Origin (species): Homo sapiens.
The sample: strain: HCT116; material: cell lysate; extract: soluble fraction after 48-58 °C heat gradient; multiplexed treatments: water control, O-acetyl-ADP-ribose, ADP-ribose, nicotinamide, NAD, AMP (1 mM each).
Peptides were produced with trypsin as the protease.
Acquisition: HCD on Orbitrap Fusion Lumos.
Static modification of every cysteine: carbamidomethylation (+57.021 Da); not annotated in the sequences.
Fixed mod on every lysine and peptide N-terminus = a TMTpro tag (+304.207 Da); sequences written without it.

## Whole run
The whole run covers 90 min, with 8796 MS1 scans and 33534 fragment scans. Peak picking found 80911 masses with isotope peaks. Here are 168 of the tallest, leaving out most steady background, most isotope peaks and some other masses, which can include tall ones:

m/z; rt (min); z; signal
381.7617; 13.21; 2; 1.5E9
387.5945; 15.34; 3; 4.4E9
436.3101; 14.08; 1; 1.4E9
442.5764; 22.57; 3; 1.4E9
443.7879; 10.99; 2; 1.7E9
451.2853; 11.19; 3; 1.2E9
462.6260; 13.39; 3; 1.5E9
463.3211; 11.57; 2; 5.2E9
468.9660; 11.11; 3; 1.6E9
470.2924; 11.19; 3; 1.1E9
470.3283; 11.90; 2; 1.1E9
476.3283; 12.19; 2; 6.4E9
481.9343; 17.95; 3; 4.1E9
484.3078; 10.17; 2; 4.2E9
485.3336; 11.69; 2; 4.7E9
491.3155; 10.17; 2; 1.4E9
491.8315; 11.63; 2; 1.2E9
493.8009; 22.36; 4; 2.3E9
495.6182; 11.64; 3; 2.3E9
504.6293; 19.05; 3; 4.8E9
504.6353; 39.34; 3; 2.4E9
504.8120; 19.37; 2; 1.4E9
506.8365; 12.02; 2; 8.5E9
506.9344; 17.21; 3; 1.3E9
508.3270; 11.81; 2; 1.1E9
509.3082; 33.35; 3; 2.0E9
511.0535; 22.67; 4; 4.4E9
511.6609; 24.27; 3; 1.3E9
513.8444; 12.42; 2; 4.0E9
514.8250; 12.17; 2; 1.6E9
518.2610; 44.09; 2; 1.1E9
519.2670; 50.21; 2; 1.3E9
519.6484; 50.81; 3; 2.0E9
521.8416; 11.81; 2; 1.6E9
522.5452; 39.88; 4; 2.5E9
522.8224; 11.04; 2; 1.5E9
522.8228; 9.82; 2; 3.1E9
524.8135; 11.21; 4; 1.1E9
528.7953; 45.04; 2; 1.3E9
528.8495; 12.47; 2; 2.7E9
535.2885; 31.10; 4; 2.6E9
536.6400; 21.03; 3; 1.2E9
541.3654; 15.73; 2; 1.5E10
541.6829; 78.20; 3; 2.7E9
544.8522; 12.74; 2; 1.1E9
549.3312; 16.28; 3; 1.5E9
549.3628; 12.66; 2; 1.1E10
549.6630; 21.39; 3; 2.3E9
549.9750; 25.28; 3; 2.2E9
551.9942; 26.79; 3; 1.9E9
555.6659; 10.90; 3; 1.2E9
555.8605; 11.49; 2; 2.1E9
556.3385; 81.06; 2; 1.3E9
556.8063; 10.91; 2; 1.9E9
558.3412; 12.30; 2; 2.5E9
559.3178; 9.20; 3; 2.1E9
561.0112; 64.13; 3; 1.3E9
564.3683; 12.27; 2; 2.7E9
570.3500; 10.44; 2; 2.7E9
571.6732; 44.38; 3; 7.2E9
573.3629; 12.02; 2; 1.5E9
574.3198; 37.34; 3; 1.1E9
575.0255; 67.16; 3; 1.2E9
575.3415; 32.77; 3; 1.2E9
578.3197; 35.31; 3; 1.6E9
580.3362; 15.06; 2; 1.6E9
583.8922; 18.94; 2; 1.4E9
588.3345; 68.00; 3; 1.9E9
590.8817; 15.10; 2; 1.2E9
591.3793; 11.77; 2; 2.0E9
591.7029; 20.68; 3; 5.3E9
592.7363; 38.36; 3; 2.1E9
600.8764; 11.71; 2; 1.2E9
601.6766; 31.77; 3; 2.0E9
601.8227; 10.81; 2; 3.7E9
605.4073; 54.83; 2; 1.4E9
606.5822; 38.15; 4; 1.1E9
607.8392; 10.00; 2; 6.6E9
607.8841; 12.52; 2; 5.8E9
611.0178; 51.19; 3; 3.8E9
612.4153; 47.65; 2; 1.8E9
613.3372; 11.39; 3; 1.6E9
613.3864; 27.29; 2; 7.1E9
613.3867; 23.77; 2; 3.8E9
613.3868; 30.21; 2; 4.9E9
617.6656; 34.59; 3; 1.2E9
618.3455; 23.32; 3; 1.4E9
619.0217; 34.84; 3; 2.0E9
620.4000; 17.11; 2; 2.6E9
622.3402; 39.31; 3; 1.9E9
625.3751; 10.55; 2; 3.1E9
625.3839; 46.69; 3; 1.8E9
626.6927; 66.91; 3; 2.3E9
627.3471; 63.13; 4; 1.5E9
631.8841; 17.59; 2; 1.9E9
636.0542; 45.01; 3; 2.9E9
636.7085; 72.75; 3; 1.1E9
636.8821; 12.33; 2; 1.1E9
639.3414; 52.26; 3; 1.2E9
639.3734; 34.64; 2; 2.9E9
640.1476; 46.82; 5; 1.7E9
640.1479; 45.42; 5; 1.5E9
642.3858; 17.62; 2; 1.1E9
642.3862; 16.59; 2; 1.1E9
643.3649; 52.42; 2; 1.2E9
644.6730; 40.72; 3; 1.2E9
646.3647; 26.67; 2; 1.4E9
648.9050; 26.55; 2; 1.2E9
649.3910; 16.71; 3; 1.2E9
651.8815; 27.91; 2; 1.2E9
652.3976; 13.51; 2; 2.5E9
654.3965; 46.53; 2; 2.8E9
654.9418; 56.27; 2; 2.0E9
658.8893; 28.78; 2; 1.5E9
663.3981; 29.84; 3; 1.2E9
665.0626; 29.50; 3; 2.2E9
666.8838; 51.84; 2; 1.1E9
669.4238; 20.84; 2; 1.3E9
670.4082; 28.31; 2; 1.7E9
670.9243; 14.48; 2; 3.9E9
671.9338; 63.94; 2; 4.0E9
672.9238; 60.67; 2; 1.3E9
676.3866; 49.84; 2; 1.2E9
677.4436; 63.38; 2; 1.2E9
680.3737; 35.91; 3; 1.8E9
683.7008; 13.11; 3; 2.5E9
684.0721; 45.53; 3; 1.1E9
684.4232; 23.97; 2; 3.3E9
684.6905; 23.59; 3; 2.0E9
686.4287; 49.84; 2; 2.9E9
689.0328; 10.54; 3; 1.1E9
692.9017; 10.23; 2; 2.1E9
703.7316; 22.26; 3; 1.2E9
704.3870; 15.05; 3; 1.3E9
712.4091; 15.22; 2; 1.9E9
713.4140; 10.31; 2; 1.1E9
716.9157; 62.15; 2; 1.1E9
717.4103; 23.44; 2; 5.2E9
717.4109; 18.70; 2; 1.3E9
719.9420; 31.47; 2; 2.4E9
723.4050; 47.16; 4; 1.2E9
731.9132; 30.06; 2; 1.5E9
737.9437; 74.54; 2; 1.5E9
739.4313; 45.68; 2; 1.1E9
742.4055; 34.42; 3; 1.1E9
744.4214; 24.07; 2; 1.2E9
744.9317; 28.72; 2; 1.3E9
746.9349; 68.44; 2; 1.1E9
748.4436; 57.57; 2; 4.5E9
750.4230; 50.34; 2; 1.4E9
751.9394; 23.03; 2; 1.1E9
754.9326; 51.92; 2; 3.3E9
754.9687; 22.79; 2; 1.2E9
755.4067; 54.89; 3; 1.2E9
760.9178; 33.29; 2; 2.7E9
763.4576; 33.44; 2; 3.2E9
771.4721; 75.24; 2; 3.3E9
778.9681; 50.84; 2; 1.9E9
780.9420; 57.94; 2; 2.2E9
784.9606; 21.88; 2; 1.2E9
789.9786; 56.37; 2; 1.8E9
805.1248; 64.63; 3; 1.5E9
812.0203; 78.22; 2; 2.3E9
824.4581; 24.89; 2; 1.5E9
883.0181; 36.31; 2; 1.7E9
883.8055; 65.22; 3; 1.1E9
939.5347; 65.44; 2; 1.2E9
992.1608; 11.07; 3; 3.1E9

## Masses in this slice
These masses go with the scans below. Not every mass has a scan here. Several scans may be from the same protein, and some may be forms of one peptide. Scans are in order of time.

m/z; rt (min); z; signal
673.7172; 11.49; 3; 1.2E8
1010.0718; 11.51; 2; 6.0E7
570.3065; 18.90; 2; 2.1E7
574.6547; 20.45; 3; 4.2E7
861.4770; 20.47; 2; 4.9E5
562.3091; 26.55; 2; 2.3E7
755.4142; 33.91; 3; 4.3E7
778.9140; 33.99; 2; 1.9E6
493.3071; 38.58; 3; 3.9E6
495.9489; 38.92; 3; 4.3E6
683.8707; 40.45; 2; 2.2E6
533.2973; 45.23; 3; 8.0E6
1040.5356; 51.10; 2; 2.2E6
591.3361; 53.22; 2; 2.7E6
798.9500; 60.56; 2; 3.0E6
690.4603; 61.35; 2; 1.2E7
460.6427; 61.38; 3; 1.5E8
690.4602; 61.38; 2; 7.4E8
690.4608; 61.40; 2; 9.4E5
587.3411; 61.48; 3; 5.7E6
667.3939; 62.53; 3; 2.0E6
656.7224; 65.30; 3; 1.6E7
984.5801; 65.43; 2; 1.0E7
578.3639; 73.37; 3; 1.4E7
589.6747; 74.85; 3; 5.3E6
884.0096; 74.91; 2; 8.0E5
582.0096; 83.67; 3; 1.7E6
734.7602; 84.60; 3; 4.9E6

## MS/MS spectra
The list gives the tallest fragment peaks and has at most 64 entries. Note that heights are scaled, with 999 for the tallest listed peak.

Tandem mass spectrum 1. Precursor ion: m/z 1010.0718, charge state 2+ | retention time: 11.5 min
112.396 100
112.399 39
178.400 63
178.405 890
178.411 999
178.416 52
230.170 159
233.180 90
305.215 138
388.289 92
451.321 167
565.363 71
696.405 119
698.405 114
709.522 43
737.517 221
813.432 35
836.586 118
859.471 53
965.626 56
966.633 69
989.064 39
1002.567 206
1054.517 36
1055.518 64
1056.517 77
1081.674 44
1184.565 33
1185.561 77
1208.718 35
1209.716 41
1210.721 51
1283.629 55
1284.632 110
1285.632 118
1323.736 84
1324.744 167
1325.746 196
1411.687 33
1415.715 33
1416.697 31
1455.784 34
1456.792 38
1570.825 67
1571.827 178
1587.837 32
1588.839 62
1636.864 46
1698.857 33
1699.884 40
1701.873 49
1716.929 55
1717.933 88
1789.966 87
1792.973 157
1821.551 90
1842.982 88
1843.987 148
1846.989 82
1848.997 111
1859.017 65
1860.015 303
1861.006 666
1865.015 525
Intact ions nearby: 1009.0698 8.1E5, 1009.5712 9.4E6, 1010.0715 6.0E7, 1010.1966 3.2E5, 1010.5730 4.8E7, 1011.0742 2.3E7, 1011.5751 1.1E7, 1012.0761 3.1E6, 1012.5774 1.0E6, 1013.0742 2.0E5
Best match: KVENEDMNK
Confidence: 90%
Peak assignments: 305.215 -> cleaved tag, 451.321 -> y1, 565.363 -> y2, 696.405 -> y3, 709.522 -> a1, 737.517 -> b1, 836.586 -> b2, 965.626 -> b3, 1054.517 -> y6, 1208.718 -> b5, 1209.716 -> b5 iso1, 1210.721 -> b5 iso2, 1323.736 -> b6

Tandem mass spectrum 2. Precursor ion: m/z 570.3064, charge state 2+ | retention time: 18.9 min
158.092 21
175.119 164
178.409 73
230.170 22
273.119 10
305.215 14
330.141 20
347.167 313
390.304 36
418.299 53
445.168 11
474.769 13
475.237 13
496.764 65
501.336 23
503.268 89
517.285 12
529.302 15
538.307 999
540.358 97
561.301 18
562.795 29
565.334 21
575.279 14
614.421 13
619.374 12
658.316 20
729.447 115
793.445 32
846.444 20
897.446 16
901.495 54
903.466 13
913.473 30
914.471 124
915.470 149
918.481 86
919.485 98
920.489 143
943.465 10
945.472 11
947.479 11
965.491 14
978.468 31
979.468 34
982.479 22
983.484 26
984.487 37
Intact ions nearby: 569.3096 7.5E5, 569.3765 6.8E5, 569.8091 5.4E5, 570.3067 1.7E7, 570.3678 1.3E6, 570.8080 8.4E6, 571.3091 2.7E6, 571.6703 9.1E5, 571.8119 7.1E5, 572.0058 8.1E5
Best match: LM[Oxidation]LDGDR
Confidence: 98%
Peak assignments: 158.092 -> y1-NH3, 175.119 -> y1, 273.119 -> y2-NH3, 305.215 -> cleaved tag, 330.141 -> y3-NH3, 347.167 -> y3, 390.304 -> a1, 418.299 -> b1, 445.168 -> y4-NH3, 501.336 -> b2-CH4SO, 538.307 -> parent-CH4SO^2, 561.301 -> parent-H2O^2, 565.334 -> b2, 575.279 -> y5, 614.421 -> b3-CH4SO, 658.316 -> y6-CH4SO, 729.447 -> b4-CH4SO, 793.445 -> b4, 901.495 -> b6-CH4SO, 947.479 -> b6-H2O, 965.491 -> b6

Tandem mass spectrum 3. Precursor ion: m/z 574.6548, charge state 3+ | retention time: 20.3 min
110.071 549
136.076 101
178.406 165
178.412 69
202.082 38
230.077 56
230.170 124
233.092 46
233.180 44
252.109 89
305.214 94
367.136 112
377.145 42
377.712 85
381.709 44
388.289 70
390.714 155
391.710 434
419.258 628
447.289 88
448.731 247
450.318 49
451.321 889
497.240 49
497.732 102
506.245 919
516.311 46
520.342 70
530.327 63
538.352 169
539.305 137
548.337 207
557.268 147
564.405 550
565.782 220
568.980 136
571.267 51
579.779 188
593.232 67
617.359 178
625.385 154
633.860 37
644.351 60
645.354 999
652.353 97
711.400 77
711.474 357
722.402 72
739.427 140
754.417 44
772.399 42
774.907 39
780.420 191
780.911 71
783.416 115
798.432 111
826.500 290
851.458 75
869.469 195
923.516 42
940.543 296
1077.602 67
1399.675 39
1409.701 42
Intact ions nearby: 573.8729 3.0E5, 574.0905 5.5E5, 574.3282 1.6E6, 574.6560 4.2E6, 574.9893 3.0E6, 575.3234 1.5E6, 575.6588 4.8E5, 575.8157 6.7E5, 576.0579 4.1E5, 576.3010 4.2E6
Best match: NPEHNDFLK
Confidence: 99%
Peak assignments: 110.071 -> immonium H, 202.082 -> ND-CO internal, 230.077 -> ND internal, 252.109 -> HN internal, 305.214 -> cleaved tag, 367.136 -> HND internal, 377.145 -> NDF internal, 391.710 -> b4^2, 419.258 -> b1, 448.731 -> b5^2, 451.321 -> y1, 497.240 -> b6-H2O^2, 497.732 -> b6-NH3^2, 506.245 -> b6^2, 516.311 -> b2, 539.305 -> y6^2, 564.405 -> y2, 568.980 -> parent-NH3^3, 571.267 -> b7-NH3^2, 579.779 -> b7^2, 593.232 -> PEHND internal, 617.359 -> a3, 645.354 -> b3, 652.353 -> y8^2, 711.474 -> y3, 826.500 -> y4, 923.516 -> y5-NH3, 940.543 -> y5, 1077.602 -> y6

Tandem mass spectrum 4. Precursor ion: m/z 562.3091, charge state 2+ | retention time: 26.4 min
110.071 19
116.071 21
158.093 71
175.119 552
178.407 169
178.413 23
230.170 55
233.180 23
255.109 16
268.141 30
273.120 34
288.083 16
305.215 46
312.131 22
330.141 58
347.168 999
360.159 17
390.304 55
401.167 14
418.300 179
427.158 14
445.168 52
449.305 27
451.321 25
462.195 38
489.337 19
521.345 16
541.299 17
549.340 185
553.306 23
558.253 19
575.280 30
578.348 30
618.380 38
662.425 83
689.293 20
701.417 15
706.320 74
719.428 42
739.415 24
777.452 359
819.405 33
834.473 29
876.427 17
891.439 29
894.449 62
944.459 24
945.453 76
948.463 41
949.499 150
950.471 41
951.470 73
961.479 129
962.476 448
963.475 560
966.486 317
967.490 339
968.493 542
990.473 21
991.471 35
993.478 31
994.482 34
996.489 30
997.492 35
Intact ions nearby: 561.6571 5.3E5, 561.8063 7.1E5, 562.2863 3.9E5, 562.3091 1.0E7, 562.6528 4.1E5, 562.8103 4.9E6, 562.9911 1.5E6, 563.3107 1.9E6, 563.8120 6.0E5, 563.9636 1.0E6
Compared with scan 2, the neutral mass is about 15.99 Da lighter. Shared peaks include scan 2's b1, y1, y3 and y5. Moved by the same mass: scan 2's b2 to 549.340, b4 to 777.452, b6 to 949.499.
Best match: LMLDGDR
Confidence: 99%
Peak assignments: 158.093 -> y1-NH3, 175.119 -> y1, 273.120 -> y2-NH3, 288.083 -> DGD internal, 305.215 -> cleaved tag, 330.141 -> y3-NH3, 347.168 -> y3, 360.159 -> MLD internal, 390.304 -> a1, 401.167 -> LDGD internal, 418.300 -> b1, 445.168 -> y4-NH3, 462.195 -> y4, 521.345 -> a2, 549.340 -> b2, 553.306 -> parent-H2O^2, 558.253 -> y5-NH3, 575.280 -> y5, 662.425 -> b3, 689.293 -> y6-NH3, 706.320 -> y6, 777.452 -> b4, 834.473 -> b5, 949.499 -> b6

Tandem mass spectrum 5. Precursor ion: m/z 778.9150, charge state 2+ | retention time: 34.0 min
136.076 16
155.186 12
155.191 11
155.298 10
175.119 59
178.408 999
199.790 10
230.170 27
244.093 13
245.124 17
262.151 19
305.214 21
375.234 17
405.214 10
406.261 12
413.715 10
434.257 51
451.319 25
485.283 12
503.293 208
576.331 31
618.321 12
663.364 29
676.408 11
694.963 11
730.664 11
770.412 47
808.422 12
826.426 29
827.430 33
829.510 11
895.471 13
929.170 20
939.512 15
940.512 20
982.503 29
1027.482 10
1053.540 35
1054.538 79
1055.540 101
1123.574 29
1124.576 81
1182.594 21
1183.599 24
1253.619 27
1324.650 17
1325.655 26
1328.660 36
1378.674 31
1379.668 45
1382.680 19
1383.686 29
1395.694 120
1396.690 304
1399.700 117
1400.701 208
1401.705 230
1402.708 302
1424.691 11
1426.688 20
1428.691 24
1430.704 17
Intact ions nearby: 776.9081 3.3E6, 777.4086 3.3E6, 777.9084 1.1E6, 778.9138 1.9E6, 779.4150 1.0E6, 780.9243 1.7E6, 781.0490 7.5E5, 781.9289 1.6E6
Best match: EAASYLDQISR
Confidence: 99%
Peak assignments: 136.076 -> immonium Y, 175.119 -> y1, 245.124 -> y2-NH3, 262.151 -> y2, 305.214 -> cleaved tag, 375.234 -> y3, 406.261 -> a1, 434.257 -> b1, 485.283 -> y4-H2O, 503.293 -> y4, 576.331 -> b3, 618.321 -> y5, 663.364 -> b4, 808.422 -> b5-H2O, 826.426 -> b5, 939.512 -> b6, 1054.538 -> b7, 1055.540 -> b7 iso1, 1123.574 -> y10, 1182.594 -> b8, 1183.599 -> b8 iso1

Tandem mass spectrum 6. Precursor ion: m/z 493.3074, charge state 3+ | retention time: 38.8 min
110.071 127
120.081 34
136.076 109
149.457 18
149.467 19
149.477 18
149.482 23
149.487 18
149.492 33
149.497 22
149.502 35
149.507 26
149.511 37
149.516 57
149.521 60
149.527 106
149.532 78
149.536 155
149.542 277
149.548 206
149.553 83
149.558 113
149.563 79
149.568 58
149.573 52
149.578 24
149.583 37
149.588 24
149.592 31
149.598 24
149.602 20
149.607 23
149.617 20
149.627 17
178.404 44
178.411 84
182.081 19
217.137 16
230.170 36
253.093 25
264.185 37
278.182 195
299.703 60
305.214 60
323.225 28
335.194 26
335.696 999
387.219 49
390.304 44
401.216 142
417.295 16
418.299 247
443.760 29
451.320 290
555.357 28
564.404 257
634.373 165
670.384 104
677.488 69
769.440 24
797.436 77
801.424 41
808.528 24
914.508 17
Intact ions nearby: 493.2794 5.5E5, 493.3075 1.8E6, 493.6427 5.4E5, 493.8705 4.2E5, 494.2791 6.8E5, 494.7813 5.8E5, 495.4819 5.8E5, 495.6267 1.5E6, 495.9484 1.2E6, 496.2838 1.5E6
Best match: LHDMILK
Confidence: 90%
Competing matches: LHDMIIK (prob. 10%)
The sequence fits with Ile and with Leu.
Peak assignments (best match): 110.071 -> immonium H, 253.093 -> HD internal, 278.182 -> b2^2, 305.214 -> cleaved tag, 335.696 -> b3^2, 390.304 -> a1, 401.216 -> b4^2, 418.299 -> b1, 451.320 -> y1, 555.357 -> b2, 564.404 -> y2, 670.384 -> b3, 677.488 -> y3, 801.424 -> b4, 808.528 -> y4, 914.508 -> b5

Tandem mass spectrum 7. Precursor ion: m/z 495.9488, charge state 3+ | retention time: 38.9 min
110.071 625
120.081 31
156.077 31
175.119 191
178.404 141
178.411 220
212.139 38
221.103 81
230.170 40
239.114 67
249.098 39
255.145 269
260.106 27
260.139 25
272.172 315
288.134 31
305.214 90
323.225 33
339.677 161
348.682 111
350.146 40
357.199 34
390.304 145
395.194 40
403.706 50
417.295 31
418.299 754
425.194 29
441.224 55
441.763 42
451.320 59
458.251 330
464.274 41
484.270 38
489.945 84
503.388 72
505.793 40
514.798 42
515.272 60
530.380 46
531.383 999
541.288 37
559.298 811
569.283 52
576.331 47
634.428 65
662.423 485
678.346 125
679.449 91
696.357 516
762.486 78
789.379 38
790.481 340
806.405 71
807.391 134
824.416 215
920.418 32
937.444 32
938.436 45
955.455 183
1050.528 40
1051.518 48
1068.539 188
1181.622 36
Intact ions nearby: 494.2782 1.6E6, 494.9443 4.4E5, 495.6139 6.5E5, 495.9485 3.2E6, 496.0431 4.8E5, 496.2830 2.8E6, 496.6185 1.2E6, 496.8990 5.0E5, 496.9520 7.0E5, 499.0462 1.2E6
Best match: LLMQHTWPR
Confidence: 99%
Peak assignments: 110.071 -> immonium H, 175.119 -> y1, 221.103 -> HT-H2O internal, 239.114 -> HT internal, 255.145 -> y2-NH3, 260.106 -> MQ internal, 260.139 -> TW-CO internal, 272.172 -> y2, 288.134 -> TW internal, 305.214 -> cleaved tag, 339.677 -> y5-H2O^2, 348.682 -> y5^2, 390.304 -> a1, 403.706 -> y6-H2O^2, 418.299 -> b1, 425.194 -> HTW internal, 441.224 -> y3-NH3, 458.251 -> y3, 464.274 -> b5^2, 489.945 -> parent-H2O^3, 503.388 -> a2, 505.793 -> b6-H2O^2, 514.798 -> b6^2, 531.383 -> b2, 541.288 -> y4-H2O, 559.298 -> y4, 634.428 -> a3, 662.423 -> b3, 678.346 -> y5-H2O, 696.357 -> y5, 762.486 -> a4, 790.481 -> b4, 806.405 -> y6-H2O, 807.391 -> y6-NH3, 824.416 -> y6, 937.444 -> y7-H2O, 938.436 -> y7-NH3, 955.455 -> y7, 1050.528 -> y8-H2O, 1051.518 -> y8-NH3, 1068.539 -> y8

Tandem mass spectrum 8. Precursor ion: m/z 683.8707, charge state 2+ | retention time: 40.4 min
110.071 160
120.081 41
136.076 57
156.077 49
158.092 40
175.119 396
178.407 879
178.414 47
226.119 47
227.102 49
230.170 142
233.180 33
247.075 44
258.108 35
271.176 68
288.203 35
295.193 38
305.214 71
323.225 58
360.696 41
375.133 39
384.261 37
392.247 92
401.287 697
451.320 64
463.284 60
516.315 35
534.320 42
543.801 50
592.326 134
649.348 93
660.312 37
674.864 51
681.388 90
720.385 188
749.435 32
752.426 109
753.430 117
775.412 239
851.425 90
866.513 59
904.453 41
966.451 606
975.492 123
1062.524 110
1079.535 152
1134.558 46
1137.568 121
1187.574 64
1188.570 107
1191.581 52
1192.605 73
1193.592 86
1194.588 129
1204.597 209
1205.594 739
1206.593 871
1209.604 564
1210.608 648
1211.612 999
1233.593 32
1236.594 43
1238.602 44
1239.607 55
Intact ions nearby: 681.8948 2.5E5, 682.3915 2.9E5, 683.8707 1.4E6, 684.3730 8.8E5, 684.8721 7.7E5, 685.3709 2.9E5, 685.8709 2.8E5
Best match: SAEGAMDLLR
Confidence: 99%
Peak assignments: 158.092 -> y1-NH3, 175.119 -> y1, 258.108 -> AEG internal, 271.176 -> y2-NH3, 288.203 -> y2, 305.214 -> cleaved tag, 375.133 -> GAMD internal, 384.261 -> y3-NH3, 392.247 -> b1, 401.287 -> y3, 463.284 -> b2, 516.315 -> y4, 592.326 -> b3, 649.348 -> b4, 674.864 -> parent-H2O^2, 720.385 -> b5, 775.412 -> y7, 851.425 -> b6, 904.453 -> y8, 966.451 -> b7, 975.492 -> y9, 1079.535 -> b8

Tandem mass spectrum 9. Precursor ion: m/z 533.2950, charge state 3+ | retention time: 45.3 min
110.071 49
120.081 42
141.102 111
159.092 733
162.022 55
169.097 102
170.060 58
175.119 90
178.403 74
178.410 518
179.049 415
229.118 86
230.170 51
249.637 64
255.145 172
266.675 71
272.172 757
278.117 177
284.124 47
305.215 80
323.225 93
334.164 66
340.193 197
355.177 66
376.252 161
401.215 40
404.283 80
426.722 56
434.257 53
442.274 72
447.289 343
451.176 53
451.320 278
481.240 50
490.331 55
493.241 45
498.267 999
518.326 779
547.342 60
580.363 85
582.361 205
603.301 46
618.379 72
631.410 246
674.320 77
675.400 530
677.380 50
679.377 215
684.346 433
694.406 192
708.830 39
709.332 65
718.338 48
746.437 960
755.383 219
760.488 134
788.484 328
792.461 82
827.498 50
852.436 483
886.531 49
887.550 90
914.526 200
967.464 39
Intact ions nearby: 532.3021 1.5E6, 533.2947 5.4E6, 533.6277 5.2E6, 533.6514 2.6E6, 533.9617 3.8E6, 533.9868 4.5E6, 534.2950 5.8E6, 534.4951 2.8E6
Best match: AAALDPAWPEPR
Confidence: 99%
Peak assignments: 141.102 -> PA-CO internal, 159.092 -> immonium W, 169.097 -> PA internal, 175.119 -> y1, 229.118 -> LD internal, 249.637 -> y4^2, 255.145 -> y2-NH3, 272.172 -> y2, 284.124 -> DPA internal, 305.215 -> cleaved tag, 334.164 -> y5-NH3^2, 355.177 -> PAW internal, 376.252 -> b1, 401.215 -> y3, 426.722 -> y7^2, 447.289 -> b2, 481.240 -> y4-NH3, 490.331 -> a3, 498.267 -> y4, 518.326 -> b3, 603.301 -> y11-NH3^2, 631.410 -> b4, 684.346 -> y5, 746.437 -> b5, 755.383 -> y6, 852.436 -> y7, 886.531 -> a7, 914.526 -> b7, 967.464 -> y8

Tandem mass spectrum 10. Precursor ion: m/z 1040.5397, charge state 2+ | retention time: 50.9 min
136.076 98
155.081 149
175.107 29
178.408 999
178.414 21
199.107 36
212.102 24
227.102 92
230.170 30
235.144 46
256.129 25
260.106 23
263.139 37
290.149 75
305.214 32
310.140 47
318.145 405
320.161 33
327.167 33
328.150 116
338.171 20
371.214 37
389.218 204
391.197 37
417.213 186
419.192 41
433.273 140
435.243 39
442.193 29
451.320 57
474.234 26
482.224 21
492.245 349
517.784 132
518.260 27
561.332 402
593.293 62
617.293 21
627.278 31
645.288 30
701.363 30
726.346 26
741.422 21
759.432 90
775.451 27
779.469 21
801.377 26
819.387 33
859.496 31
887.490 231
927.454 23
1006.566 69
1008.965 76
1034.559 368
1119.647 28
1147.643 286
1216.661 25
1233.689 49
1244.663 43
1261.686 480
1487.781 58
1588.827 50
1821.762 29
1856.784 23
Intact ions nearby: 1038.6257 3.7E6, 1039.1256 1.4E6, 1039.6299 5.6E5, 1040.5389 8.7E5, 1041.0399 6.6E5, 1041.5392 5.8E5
Best match: QQPTQFINPETPGYVG
Confidence: 99%
Peak assignments: 136.076 -> immonium Y, 155.081 -> PG internal, 175.107 -> y2, 199.107 -> PT internal, 212.102 -> NP internal, 227.102 -> PE internal, 235.144 -> YV-CO internal, 256.129 -> TPG internal, 263.139 -> YV internal, 305.214 -> cleaved tag, 310.140 -> PET-H2O internal, 318.145 -> PGY internal, 320.161 -> y3-H2O, 327.167 -> QPT internal, 328.150 -> PET internal, 338.171 -> y3, 389.218 -> QFI internal, 417.213 -> PGYV internal, 419.192 -> TPGY internal, 433.273 -> b1, 442.193 -> NPET internal, 474.234 -> PTQF internal, 482.224 -> PETPG internal, 492.245 -> y5, 561.332 -> b2, 593.293 -> y6, 645.288 -> PETPGY internal, 701.363 -> PTQFIN internal, 741.422 -> b4-H2O, 759.432 -> b4, 801.377 -> y8-H2O, 819.387 -> y8, 859.496 -> a5, 887.490 -> b5, 1006.566 -> a6, 1034.559 -> b6, 1119.647 -> a7, 1147.643 -> b7, 1233.689 -> a8, 1244.663 -> b8-NH3, 1261.686 -> b8, 1487.781 -> b10, 1588.827 -> b11

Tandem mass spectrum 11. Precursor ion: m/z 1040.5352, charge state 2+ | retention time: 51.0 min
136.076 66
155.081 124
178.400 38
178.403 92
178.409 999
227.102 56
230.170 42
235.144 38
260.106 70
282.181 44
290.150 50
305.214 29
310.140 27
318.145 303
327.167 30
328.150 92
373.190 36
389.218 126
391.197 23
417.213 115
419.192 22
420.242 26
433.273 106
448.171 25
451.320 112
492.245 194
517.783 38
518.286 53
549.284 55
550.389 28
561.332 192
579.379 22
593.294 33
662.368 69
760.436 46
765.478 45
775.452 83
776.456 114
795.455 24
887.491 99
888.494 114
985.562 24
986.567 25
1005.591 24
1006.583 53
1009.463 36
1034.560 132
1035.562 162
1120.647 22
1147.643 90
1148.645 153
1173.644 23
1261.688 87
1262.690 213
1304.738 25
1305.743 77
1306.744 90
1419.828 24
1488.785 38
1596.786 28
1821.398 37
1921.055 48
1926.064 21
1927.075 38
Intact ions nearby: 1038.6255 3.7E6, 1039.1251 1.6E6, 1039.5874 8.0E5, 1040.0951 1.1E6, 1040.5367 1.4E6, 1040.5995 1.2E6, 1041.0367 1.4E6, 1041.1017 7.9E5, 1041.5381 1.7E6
The same precursor as scan 10 and at about the same time. The peaks in common include that scan's b1, b2, b5, b6, b7, b8, y5 and y6.
Best match: QQPTQFINPETPGYVG
Confidence: 99%
Peak assignments: 136.076 -> immonium Y, 305.214 -> cleaved tag, 433.273 -> b1, 492.245 -> y5, 561.332 -> b2, 593.294 -> y6, 887.491 -> b5, 1034.560 -> b6, 1035.562 -> b6 iso1, 1147.643 -> b7, 1261.688 -> b8

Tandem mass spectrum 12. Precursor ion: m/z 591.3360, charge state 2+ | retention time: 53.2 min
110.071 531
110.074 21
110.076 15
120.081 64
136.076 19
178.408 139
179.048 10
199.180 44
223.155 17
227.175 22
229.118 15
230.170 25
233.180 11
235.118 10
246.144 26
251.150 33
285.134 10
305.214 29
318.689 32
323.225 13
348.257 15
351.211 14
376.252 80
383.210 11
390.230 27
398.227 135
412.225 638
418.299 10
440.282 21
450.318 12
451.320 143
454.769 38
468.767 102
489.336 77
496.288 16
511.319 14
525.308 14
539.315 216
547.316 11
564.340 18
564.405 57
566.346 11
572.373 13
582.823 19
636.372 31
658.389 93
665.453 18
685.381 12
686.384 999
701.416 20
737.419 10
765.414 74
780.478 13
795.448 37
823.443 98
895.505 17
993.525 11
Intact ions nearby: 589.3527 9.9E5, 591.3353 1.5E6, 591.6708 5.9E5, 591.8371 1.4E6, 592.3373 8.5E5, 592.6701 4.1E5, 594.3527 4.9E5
Best match: AYFHLLN
Confidence: 95%
Peak assignments: 110.071 -> immonium H, 120.081 -> immonium F, 136.076 -> immonium Y, 199.180 -> LL-CO internal, 223.155 -> HL-CO internal, 227.175 -> LL internal, 229.118 -> y2-NH3, 246.144 -> y2, 251.150 -> HL internal, 285.134 -> FH internal, 305.214 -> cleaved tag, 348.257 -> a1, 376.252 -> b1, 412.225 -> b4^2, 468.767 -> b5^2, 496.288 -> y4, 511.319 -> a2, 525.308 -> b6^2, 539.315 -> b2, 582.823 -> parent-NH3^2, 658.389 -> a3, 686.384 -> b3, 795.448 -> a4, 823.443 -> b4

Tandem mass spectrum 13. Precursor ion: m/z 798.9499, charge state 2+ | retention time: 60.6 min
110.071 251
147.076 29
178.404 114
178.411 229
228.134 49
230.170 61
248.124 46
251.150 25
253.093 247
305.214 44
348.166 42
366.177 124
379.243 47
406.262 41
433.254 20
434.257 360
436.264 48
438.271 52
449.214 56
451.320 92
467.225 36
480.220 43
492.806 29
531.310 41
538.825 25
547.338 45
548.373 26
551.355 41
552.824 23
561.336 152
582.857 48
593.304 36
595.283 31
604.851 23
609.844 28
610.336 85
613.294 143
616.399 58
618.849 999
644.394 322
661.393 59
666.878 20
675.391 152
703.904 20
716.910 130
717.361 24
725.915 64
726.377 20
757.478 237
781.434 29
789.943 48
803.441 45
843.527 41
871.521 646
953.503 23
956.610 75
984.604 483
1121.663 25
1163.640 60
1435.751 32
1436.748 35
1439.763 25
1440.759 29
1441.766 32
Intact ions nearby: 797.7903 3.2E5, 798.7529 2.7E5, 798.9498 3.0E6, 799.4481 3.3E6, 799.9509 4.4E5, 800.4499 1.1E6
Best match: EPILNIHDLTQ
Confidence: 99%
Peak assignments: 110.071 -> immonium H, 147.076 -> y1, 228.134 -> LN internal, 248.124 -> y2, 251.150 -> IH internal, 253.093 -> HD internal, 305.214 -> cleaved tag, 366.177 -> IHD internal, 406.262 -> a1, 434.257 -> b1, 438.271 -> PILN internal, 467.225 -> HDLT internal, 480.220 -> NIHD internal, 531.310 -> b2, 551.355 -> PILNI internal, 552.824 -> b7-NH3^2, 561.336 -> b7^2, 595.283 -> y5-H2O, 609.844 -> b8-H2O^2, 610.336 -> b8-NH3^2, 613.294 -> y5, 616.399 -> a3, 618.849 -> b8^2, 644.394 -> b3, 666.878 -> b9-NH3^2, 675.391 -> b9^2, 716.910 -> b10-H2O^2, 725.915 -> b10^2, 726.377 -> y6, 757.478 -> b4, 789.943 -> parent-H2O^2, 843.527 -> a5, 871.521 -> b5, 953.503 -> y8, 956.610 -> a6, 984.604 -> b6, 1121.663 -> b7, 1163.640 -> y10

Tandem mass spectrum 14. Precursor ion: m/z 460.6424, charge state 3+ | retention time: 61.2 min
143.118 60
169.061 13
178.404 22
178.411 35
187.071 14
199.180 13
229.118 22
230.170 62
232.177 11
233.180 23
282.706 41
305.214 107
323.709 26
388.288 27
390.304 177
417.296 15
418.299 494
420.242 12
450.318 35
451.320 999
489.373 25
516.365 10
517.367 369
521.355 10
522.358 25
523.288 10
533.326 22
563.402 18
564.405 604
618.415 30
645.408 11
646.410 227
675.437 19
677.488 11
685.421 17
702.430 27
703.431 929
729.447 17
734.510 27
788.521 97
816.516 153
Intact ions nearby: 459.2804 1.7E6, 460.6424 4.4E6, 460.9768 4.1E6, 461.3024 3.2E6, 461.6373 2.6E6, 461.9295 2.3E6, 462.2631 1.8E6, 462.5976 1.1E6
Best match: IVEGILK
Confidence: 85%
Peak assignments: 169.061 -> EG-H2O internal, 187.071 -> EG internal, 229.118 -> VE internal, 282.706 -> y2^2, 305.214 -> cleaved tag, 390.304 -> a1, 418.299 -> b1, 451.320 -> y1, 489.373 -> a2, 517.367 -> b2, 564.405 -> y2, 618.415 -> a3, 646.410 -> b3, 675.437 -> a4, 677.488 -> y3, 685.421 -> b4-H2O, 703.431 -> b4, 734.510 -> y4, 788.521 -> a5, 816.516 -> b5

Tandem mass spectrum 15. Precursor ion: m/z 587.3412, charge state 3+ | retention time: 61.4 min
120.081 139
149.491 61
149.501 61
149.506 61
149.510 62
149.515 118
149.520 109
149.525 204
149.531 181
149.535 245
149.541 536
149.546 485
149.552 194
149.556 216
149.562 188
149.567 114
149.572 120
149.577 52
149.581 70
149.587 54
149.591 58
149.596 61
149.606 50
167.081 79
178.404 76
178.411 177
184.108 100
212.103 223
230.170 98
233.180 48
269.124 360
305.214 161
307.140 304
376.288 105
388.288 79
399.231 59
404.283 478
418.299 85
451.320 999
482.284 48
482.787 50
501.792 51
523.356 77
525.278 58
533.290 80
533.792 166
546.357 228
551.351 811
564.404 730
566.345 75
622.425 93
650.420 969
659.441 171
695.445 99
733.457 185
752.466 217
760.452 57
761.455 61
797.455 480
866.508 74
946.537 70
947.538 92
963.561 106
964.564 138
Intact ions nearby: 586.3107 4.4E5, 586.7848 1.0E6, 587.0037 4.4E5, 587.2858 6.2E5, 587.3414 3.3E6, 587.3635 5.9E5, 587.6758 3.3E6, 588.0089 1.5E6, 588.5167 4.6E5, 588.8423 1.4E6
Best match: VFVM[Oxidation]PNGMLK
Confidence: 99%
Peak assignments: 120.081 -> immonium F, 184.108 -> PN-CO internal, 212.103 -> PN internal, 269.124 -> PNG internal, 305.214 -> cleaved tag, 376.288 -> a1, 404.283 -> b1, 451.320 -> y1, 482.284 -> y6^2, 482.787 -> y6^2 iso1, 523.356 -> a2, 551.351 -> b2, 564.404 -> y2, 622.425 -> a3, 650.420 -> b3, 695.445 -> y3, 733.457 -> b4-CH4SO, 752.466 -> y4, 797.455 -> b4, 866.508 -> y5, 946.537 -> y6-NH3, 963.561 -> y6

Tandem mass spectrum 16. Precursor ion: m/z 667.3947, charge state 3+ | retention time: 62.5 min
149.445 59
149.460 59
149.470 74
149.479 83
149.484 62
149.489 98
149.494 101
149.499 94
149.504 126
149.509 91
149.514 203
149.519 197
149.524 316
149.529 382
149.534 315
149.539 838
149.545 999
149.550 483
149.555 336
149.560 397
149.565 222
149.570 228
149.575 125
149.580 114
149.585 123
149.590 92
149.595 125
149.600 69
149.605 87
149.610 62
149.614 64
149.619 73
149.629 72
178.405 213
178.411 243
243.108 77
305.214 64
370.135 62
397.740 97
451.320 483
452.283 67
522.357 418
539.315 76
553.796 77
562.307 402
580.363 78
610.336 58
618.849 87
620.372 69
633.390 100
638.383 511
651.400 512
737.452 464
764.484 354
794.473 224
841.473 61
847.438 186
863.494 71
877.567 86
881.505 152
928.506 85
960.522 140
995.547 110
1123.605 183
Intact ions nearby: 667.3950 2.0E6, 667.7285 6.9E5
Best match: FSVVGSNQLIEAK
Confidence: 99%
Peak assignments: 305.214 -> cleaved tag, 451.320 -> y1, 452.283 -> b1, 522.357 -> y2, 539.315 -> b2, 620.372 -> b3-H2O, 633.390 -> y3-H2O, 638.383 -> b3, 651.400 -> y3, 737.452 -> b4, 764.484 -> y4, 794.473 -> b5, 863.494 -> b6-H2O, 877.567 -> y5, 881.505 -> b6, 995.547 -> b7, 1123.605 -> b8

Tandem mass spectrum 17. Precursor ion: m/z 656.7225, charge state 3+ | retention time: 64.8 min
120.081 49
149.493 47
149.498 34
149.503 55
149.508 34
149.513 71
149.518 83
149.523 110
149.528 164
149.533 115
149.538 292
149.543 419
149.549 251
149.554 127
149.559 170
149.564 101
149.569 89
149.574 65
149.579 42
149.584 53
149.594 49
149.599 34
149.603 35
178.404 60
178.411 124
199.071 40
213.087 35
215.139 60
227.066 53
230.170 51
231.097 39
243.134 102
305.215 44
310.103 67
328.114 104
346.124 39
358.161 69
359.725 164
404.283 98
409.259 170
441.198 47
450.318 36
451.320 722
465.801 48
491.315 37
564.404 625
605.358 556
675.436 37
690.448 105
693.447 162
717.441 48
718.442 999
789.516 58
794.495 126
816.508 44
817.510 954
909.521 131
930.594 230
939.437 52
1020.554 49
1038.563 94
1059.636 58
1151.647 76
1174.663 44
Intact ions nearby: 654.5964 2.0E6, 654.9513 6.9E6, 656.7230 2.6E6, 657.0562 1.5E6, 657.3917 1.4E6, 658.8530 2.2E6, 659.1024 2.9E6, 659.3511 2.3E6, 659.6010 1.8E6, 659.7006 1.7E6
Best match: VSNLVIEDTELK
Confidence: 99%
Peak assignments: 213.087 -> TE-H2O internal, 215.139 -> IE-CO internal, 231.097 -> TE internal, 243.134 -> IE internal, 305.215 -> cleaved tag, 328.114 -> EDT-H2O internal, 346.124 -> EDT internal, 358.161 -> IED internal, 404.283 -> b1, 451.320 -> y1, 491.315 -> b2, 564.404 -> y2, 605.358 -> b3, 675.436 -> y3-H2O, 690.448 -> a4, 693.447 -> y3, 718.442 -> b4, 789.516 -> a5, 794.495 -> y4, 817.510 -> b5, 909.521 -> y5, 930.594 -> b6, 1020.554 -> y6-H2O, 1038.563 -> y6, 1059.636 -> b7, 1151.647 -> y7, 1174.663 -> b8

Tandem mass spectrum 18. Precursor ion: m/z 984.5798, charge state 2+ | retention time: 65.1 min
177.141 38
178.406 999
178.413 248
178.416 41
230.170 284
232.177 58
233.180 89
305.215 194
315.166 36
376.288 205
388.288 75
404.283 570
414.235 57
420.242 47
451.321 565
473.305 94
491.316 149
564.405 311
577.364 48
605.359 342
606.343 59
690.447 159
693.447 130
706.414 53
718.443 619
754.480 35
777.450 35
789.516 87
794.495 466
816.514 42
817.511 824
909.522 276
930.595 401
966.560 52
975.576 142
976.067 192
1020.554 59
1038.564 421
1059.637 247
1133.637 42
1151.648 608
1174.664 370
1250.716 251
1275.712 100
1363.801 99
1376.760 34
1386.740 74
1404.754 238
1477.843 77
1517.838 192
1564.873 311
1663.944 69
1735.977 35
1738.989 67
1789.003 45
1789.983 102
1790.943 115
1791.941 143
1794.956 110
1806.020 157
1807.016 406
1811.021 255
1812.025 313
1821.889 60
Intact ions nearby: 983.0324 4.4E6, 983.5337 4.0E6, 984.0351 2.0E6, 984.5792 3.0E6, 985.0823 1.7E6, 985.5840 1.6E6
Same neutral mass as scan 17, at another charge and at about the same time. The peaks in common include that scan's b8, y1, y2, y3, y4, y5, y6 and y7.
Best match: VSNLVIEDTELK
Confidence: 99%
Peak assignments: 305.215 -> cleaved tag, 315.166 -> SNL internal, 376.288 -> a1, 404.283 -> b1, 414.235 -> SNLV internal, 451.321 -> y1, 473.305 -> b2-H2O, 491.316 -> b2, 564.405 -> y2, 577.364 -> a3, 605.359 -> b3, 690.447 -> a4, 693.447 -> y3, 718.443 -> b4, 789.516 -> a5, 794.495 -> y4, 817.511 -> b5, 909.522 -> y5, 930.595 -> b6, 975.576 -> parent-H2O^2, 976.067 -> parent-NH3^2, 1020.554 -> y6-H2O, 1038.564 -> y6, 1059.637 -> b7, 1133.637 -> y7-H2O, 1151.648 -> y7, 1174.664 -> b8, 1250.716 -> y8, 1275.712 -> b9, 1363.801 -> y9, 1376.760 -> a10, 1386.740 -> b10-H2O, 1404.754 -> b10, 1477.843 -> y10, 1517.838 -> b11, 1564.873 -> y11

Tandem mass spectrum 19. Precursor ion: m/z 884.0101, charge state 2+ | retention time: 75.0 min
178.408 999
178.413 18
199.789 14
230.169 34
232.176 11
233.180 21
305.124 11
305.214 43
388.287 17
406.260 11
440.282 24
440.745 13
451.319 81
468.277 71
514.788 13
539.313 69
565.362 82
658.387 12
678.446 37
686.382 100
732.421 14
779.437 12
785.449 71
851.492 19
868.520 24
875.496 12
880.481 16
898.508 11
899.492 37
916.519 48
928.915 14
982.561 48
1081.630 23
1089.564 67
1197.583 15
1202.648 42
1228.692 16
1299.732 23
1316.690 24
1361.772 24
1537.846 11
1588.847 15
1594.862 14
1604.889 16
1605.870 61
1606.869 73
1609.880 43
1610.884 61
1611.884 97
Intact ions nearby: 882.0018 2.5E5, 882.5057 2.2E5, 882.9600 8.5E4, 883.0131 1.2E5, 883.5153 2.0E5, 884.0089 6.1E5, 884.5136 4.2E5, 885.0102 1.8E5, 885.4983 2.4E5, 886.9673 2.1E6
Best match: YAFVNW[Trp->Kynurenin]INK
Confidence: 90%
Peak assignments: 305.214 -> cleaved tag, 440.282 -> a1, 451.319 -> y1, 468.277 -> b1, 539.313 -> b2, 565.362 -> y2, 658.387 -> a3, 678.446 -> y3, 686.382 -> b3, 785.449 -> b4, 851.492 -> y4-NH3, 868.520 -> y4, 875.496 -> parent-NH3^2, 899.492 -> b5, 982.561 -> y5, 1081.630 -> y6, 1089.564 -> b6, 1202.648 -> b7, 1228.692 -> y7, 1299.732 -> y8, 1316.690 -> b8

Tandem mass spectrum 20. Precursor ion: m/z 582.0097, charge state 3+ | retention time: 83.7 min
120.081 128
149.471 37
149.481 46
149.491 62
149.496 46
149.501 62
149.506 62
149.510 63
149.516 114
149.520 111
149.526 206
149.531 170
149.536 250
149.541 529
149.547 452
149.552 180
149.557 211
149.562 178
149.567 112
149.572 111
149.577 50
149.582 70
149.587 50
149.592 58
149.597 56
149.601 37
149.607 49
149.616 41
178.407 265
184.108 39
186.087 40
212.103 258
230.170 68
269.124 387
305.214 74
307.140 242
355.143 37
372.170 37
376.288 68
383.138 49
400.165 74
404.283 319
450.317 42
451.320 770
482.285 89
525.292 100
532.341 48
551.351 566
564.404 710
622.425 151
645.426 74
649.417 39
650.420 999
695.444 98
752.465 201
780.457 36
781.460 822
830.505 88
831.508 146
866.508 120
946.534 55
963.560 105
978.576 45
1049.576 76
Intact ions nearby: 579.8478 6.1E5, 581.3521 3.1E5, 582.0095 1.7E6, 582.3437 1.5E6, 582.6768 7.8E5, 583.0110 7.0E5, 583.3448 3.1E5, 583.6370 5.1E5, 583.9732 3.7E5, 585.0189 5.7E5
Against scan 15, the neutral mass is about 15.99 Da lighter. Shared peaks include scan 15's b3, y1, y2, y3, y4, y5, y6 and y6^2. Moved by the same mass: scan 15's b4 to 781.460.
Best match: VFVMPNGMLK
Confidence: 99%
Peak assignments: 120.081 -> immonium F, 184.108 -> PN-CO internal, 212.103 -> PN internal, 269.124 -> PNG internal, 305.214 -> cleaved tag, 376.288 -> a1, 400.165 -> MPNG internal, 404.283 -> b1, 451.320 -> y1, 482.285 -> y6^2, 551.351 -> b2, 564.404 -> y2, 622.425 -> a3, 650.420 -> b3, 695.444 -> y3, 752.465 -> y4, 781.460 -> b4, 866.508 -> y5, 946.534 -> y6-NH3, 963.560 -> y6, 1049.576 -> b7

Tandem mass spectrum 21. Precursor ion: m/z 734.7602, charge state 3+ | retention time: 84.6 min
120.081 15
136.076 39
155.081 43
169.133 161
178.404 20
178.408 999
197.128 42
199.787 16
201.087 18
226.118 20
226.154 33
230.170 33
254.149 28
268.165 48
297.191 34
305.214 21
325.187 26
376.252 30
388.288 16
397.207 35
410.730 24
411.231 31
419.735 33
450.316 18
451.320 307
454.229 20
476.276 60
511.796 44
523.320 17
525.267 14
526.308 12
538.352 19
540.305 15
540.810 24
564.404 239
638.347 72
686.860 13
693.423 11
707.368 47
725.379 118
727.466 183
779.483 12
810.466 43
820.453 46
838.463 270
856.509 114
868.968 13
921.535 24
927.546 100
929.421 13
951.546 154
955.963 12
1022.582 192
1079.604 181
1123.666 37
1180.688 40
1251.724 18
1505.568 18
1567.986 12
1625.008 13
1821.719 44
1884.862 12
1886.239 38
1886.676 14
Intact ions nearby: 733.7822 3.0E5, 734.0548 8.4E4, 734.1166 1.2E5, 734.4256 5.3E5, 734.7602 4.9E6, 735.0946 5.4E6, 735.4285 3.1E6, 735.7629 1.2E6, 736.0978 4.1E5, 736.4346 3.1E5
Best match: AFDSLLAGPVAEYLK
Confidence: 99%
Peak assignments: 120.081 -> immonium F, 136.076 -> immonium Y, 155.081 -> GP internal, 169.133 -> PV-CO internal, 197.128 -> PV internal, 201.087 -> AE internal, 226.118 -> AGP internal, 254.149 -> GPV internal, 268.165 -> PVA internal, 305.214 -> cleaved tag, 325.187 -> AGPV internal, 376.252 -> b1, 397.207 -> PVAE internal, 451.320 -> y1, 523.320 -> b2, 564.404 -> y2, 638.347 -> b3, 707.368 -> b4-H2O, 725.379 -> b4, 727.466 -> y3, 810.466 -> a5, 820.453 -> b5-H2O, 838.463 -> b5, 856.509 -> y4, 927.546 -> y5, 951.546 -> b6, 1022.582 -> b7, 1079.604 -> b8, 1123.666 -> y7, 1180.688 -> y8, 1251.724 -> y9

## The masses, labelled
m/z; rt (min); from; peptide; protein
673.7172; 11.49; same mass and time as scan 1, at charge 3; KVENEDMNK; SEPTIN2
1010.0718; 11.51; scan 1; KVENEDMNK; SEPTIN2
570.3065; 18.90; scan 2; LM[Oxidation]LDGDR; PLS3
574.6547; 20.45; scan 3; NPEHNDFLK; SEPTIN2
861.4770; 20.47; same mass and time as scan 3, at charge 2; NPEHNDFLK; SEPTIN2
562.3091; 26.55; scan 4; LMLDGDR; PLS3
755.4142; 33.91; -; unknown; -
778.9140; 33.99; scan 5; EAASYLDQISR; PSME3
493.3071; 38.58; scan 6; LHDMILK; PSME3 (or a close relative)
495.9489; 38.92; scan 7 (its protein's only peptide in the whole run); LLMQHTWPR; TTI2 (rests on one peptide)
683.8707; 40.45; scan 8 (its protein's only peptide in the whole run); SAEGAMDLLR; TCEA2 (rests on one peptide)
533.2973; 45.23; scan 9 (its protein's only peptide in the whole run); AAALDPAWPEPR; TTC5 (rests on one peptide)
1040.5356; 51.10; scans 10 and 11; QQPTQFINPETPGYVG; SEPTIN2
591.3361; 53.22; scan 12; AYFHLLN; PLS3 (or a close relative)
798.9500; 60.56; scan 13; EPILNIHDLTQ; PSME3
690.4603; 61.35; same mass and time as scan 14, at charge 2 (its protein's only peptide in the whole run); IVEGILK; ELOB (rests on one peptide)
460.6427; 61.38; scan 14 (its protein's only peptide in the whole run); IVEGILK; ELOB (rests on one peptide)
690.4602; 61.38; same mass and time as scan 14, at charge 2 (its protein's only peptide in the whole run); IVEGILK; ELOB (rests on one peptide)
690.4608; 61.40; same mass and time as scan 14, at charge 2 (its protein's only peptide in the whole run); IVEGILK; ELOB (rests on one peptide)
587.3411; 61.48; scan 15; VFVM[Oxidation]PNGMLK; PSME3
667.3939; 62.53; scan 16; FSVVGSNQLIEAK; SEPTIN2
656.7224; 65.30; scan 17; VSNLVIEDTELK; CAP1
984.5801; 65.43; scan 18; VSNLVIEDTELK; CAP1
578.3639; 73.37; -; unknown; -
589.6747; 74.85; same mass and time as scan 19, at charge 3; YAFVNW[Trp->Kynurenin]INK; PLS3 (or a close relative)
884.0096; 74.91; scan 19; YAFVNW[Trp->Kynurenin]INK; PLS3 (or a close relative)
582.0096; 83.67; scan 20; VFVMPNGMLK; PSME3
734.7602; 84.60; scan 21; AFDSLLAGPVAEYLK; CAP1

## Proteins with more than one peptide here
- Scans 1, 3, 10, 11 and 16: 4 peptides of Septin-2 (SEPTIN2, Q15019). These scans cover residues 4-19, 237-249, 267-275 and 310-318 of its 361 residues.
- Scans 2, 4, 12 and 19: 3 peptides of Plastin-3 (PLS3, P13797). These scans cover residues 60-66, 127-135 and 301-307 of its 630 residues. 2 of the peptides could also come from a close relative.
- Scans 5, 6, 13, 15 and 20: 4 peptides of Proteasome activator complex subunit 3 (PSME3, P61289). These scans cover residues 47-57, 101-110, 171-181 and 231-237 of its 254 residues. 1 of the peptides could also come from a close relative.
- Scans 17, 18 and 21: 2 peptides of Adenylyl cyclase-associated protein 1 (CAP1, Q01518). These scans cover residues 46-60 and 337-348 of its 475 residues.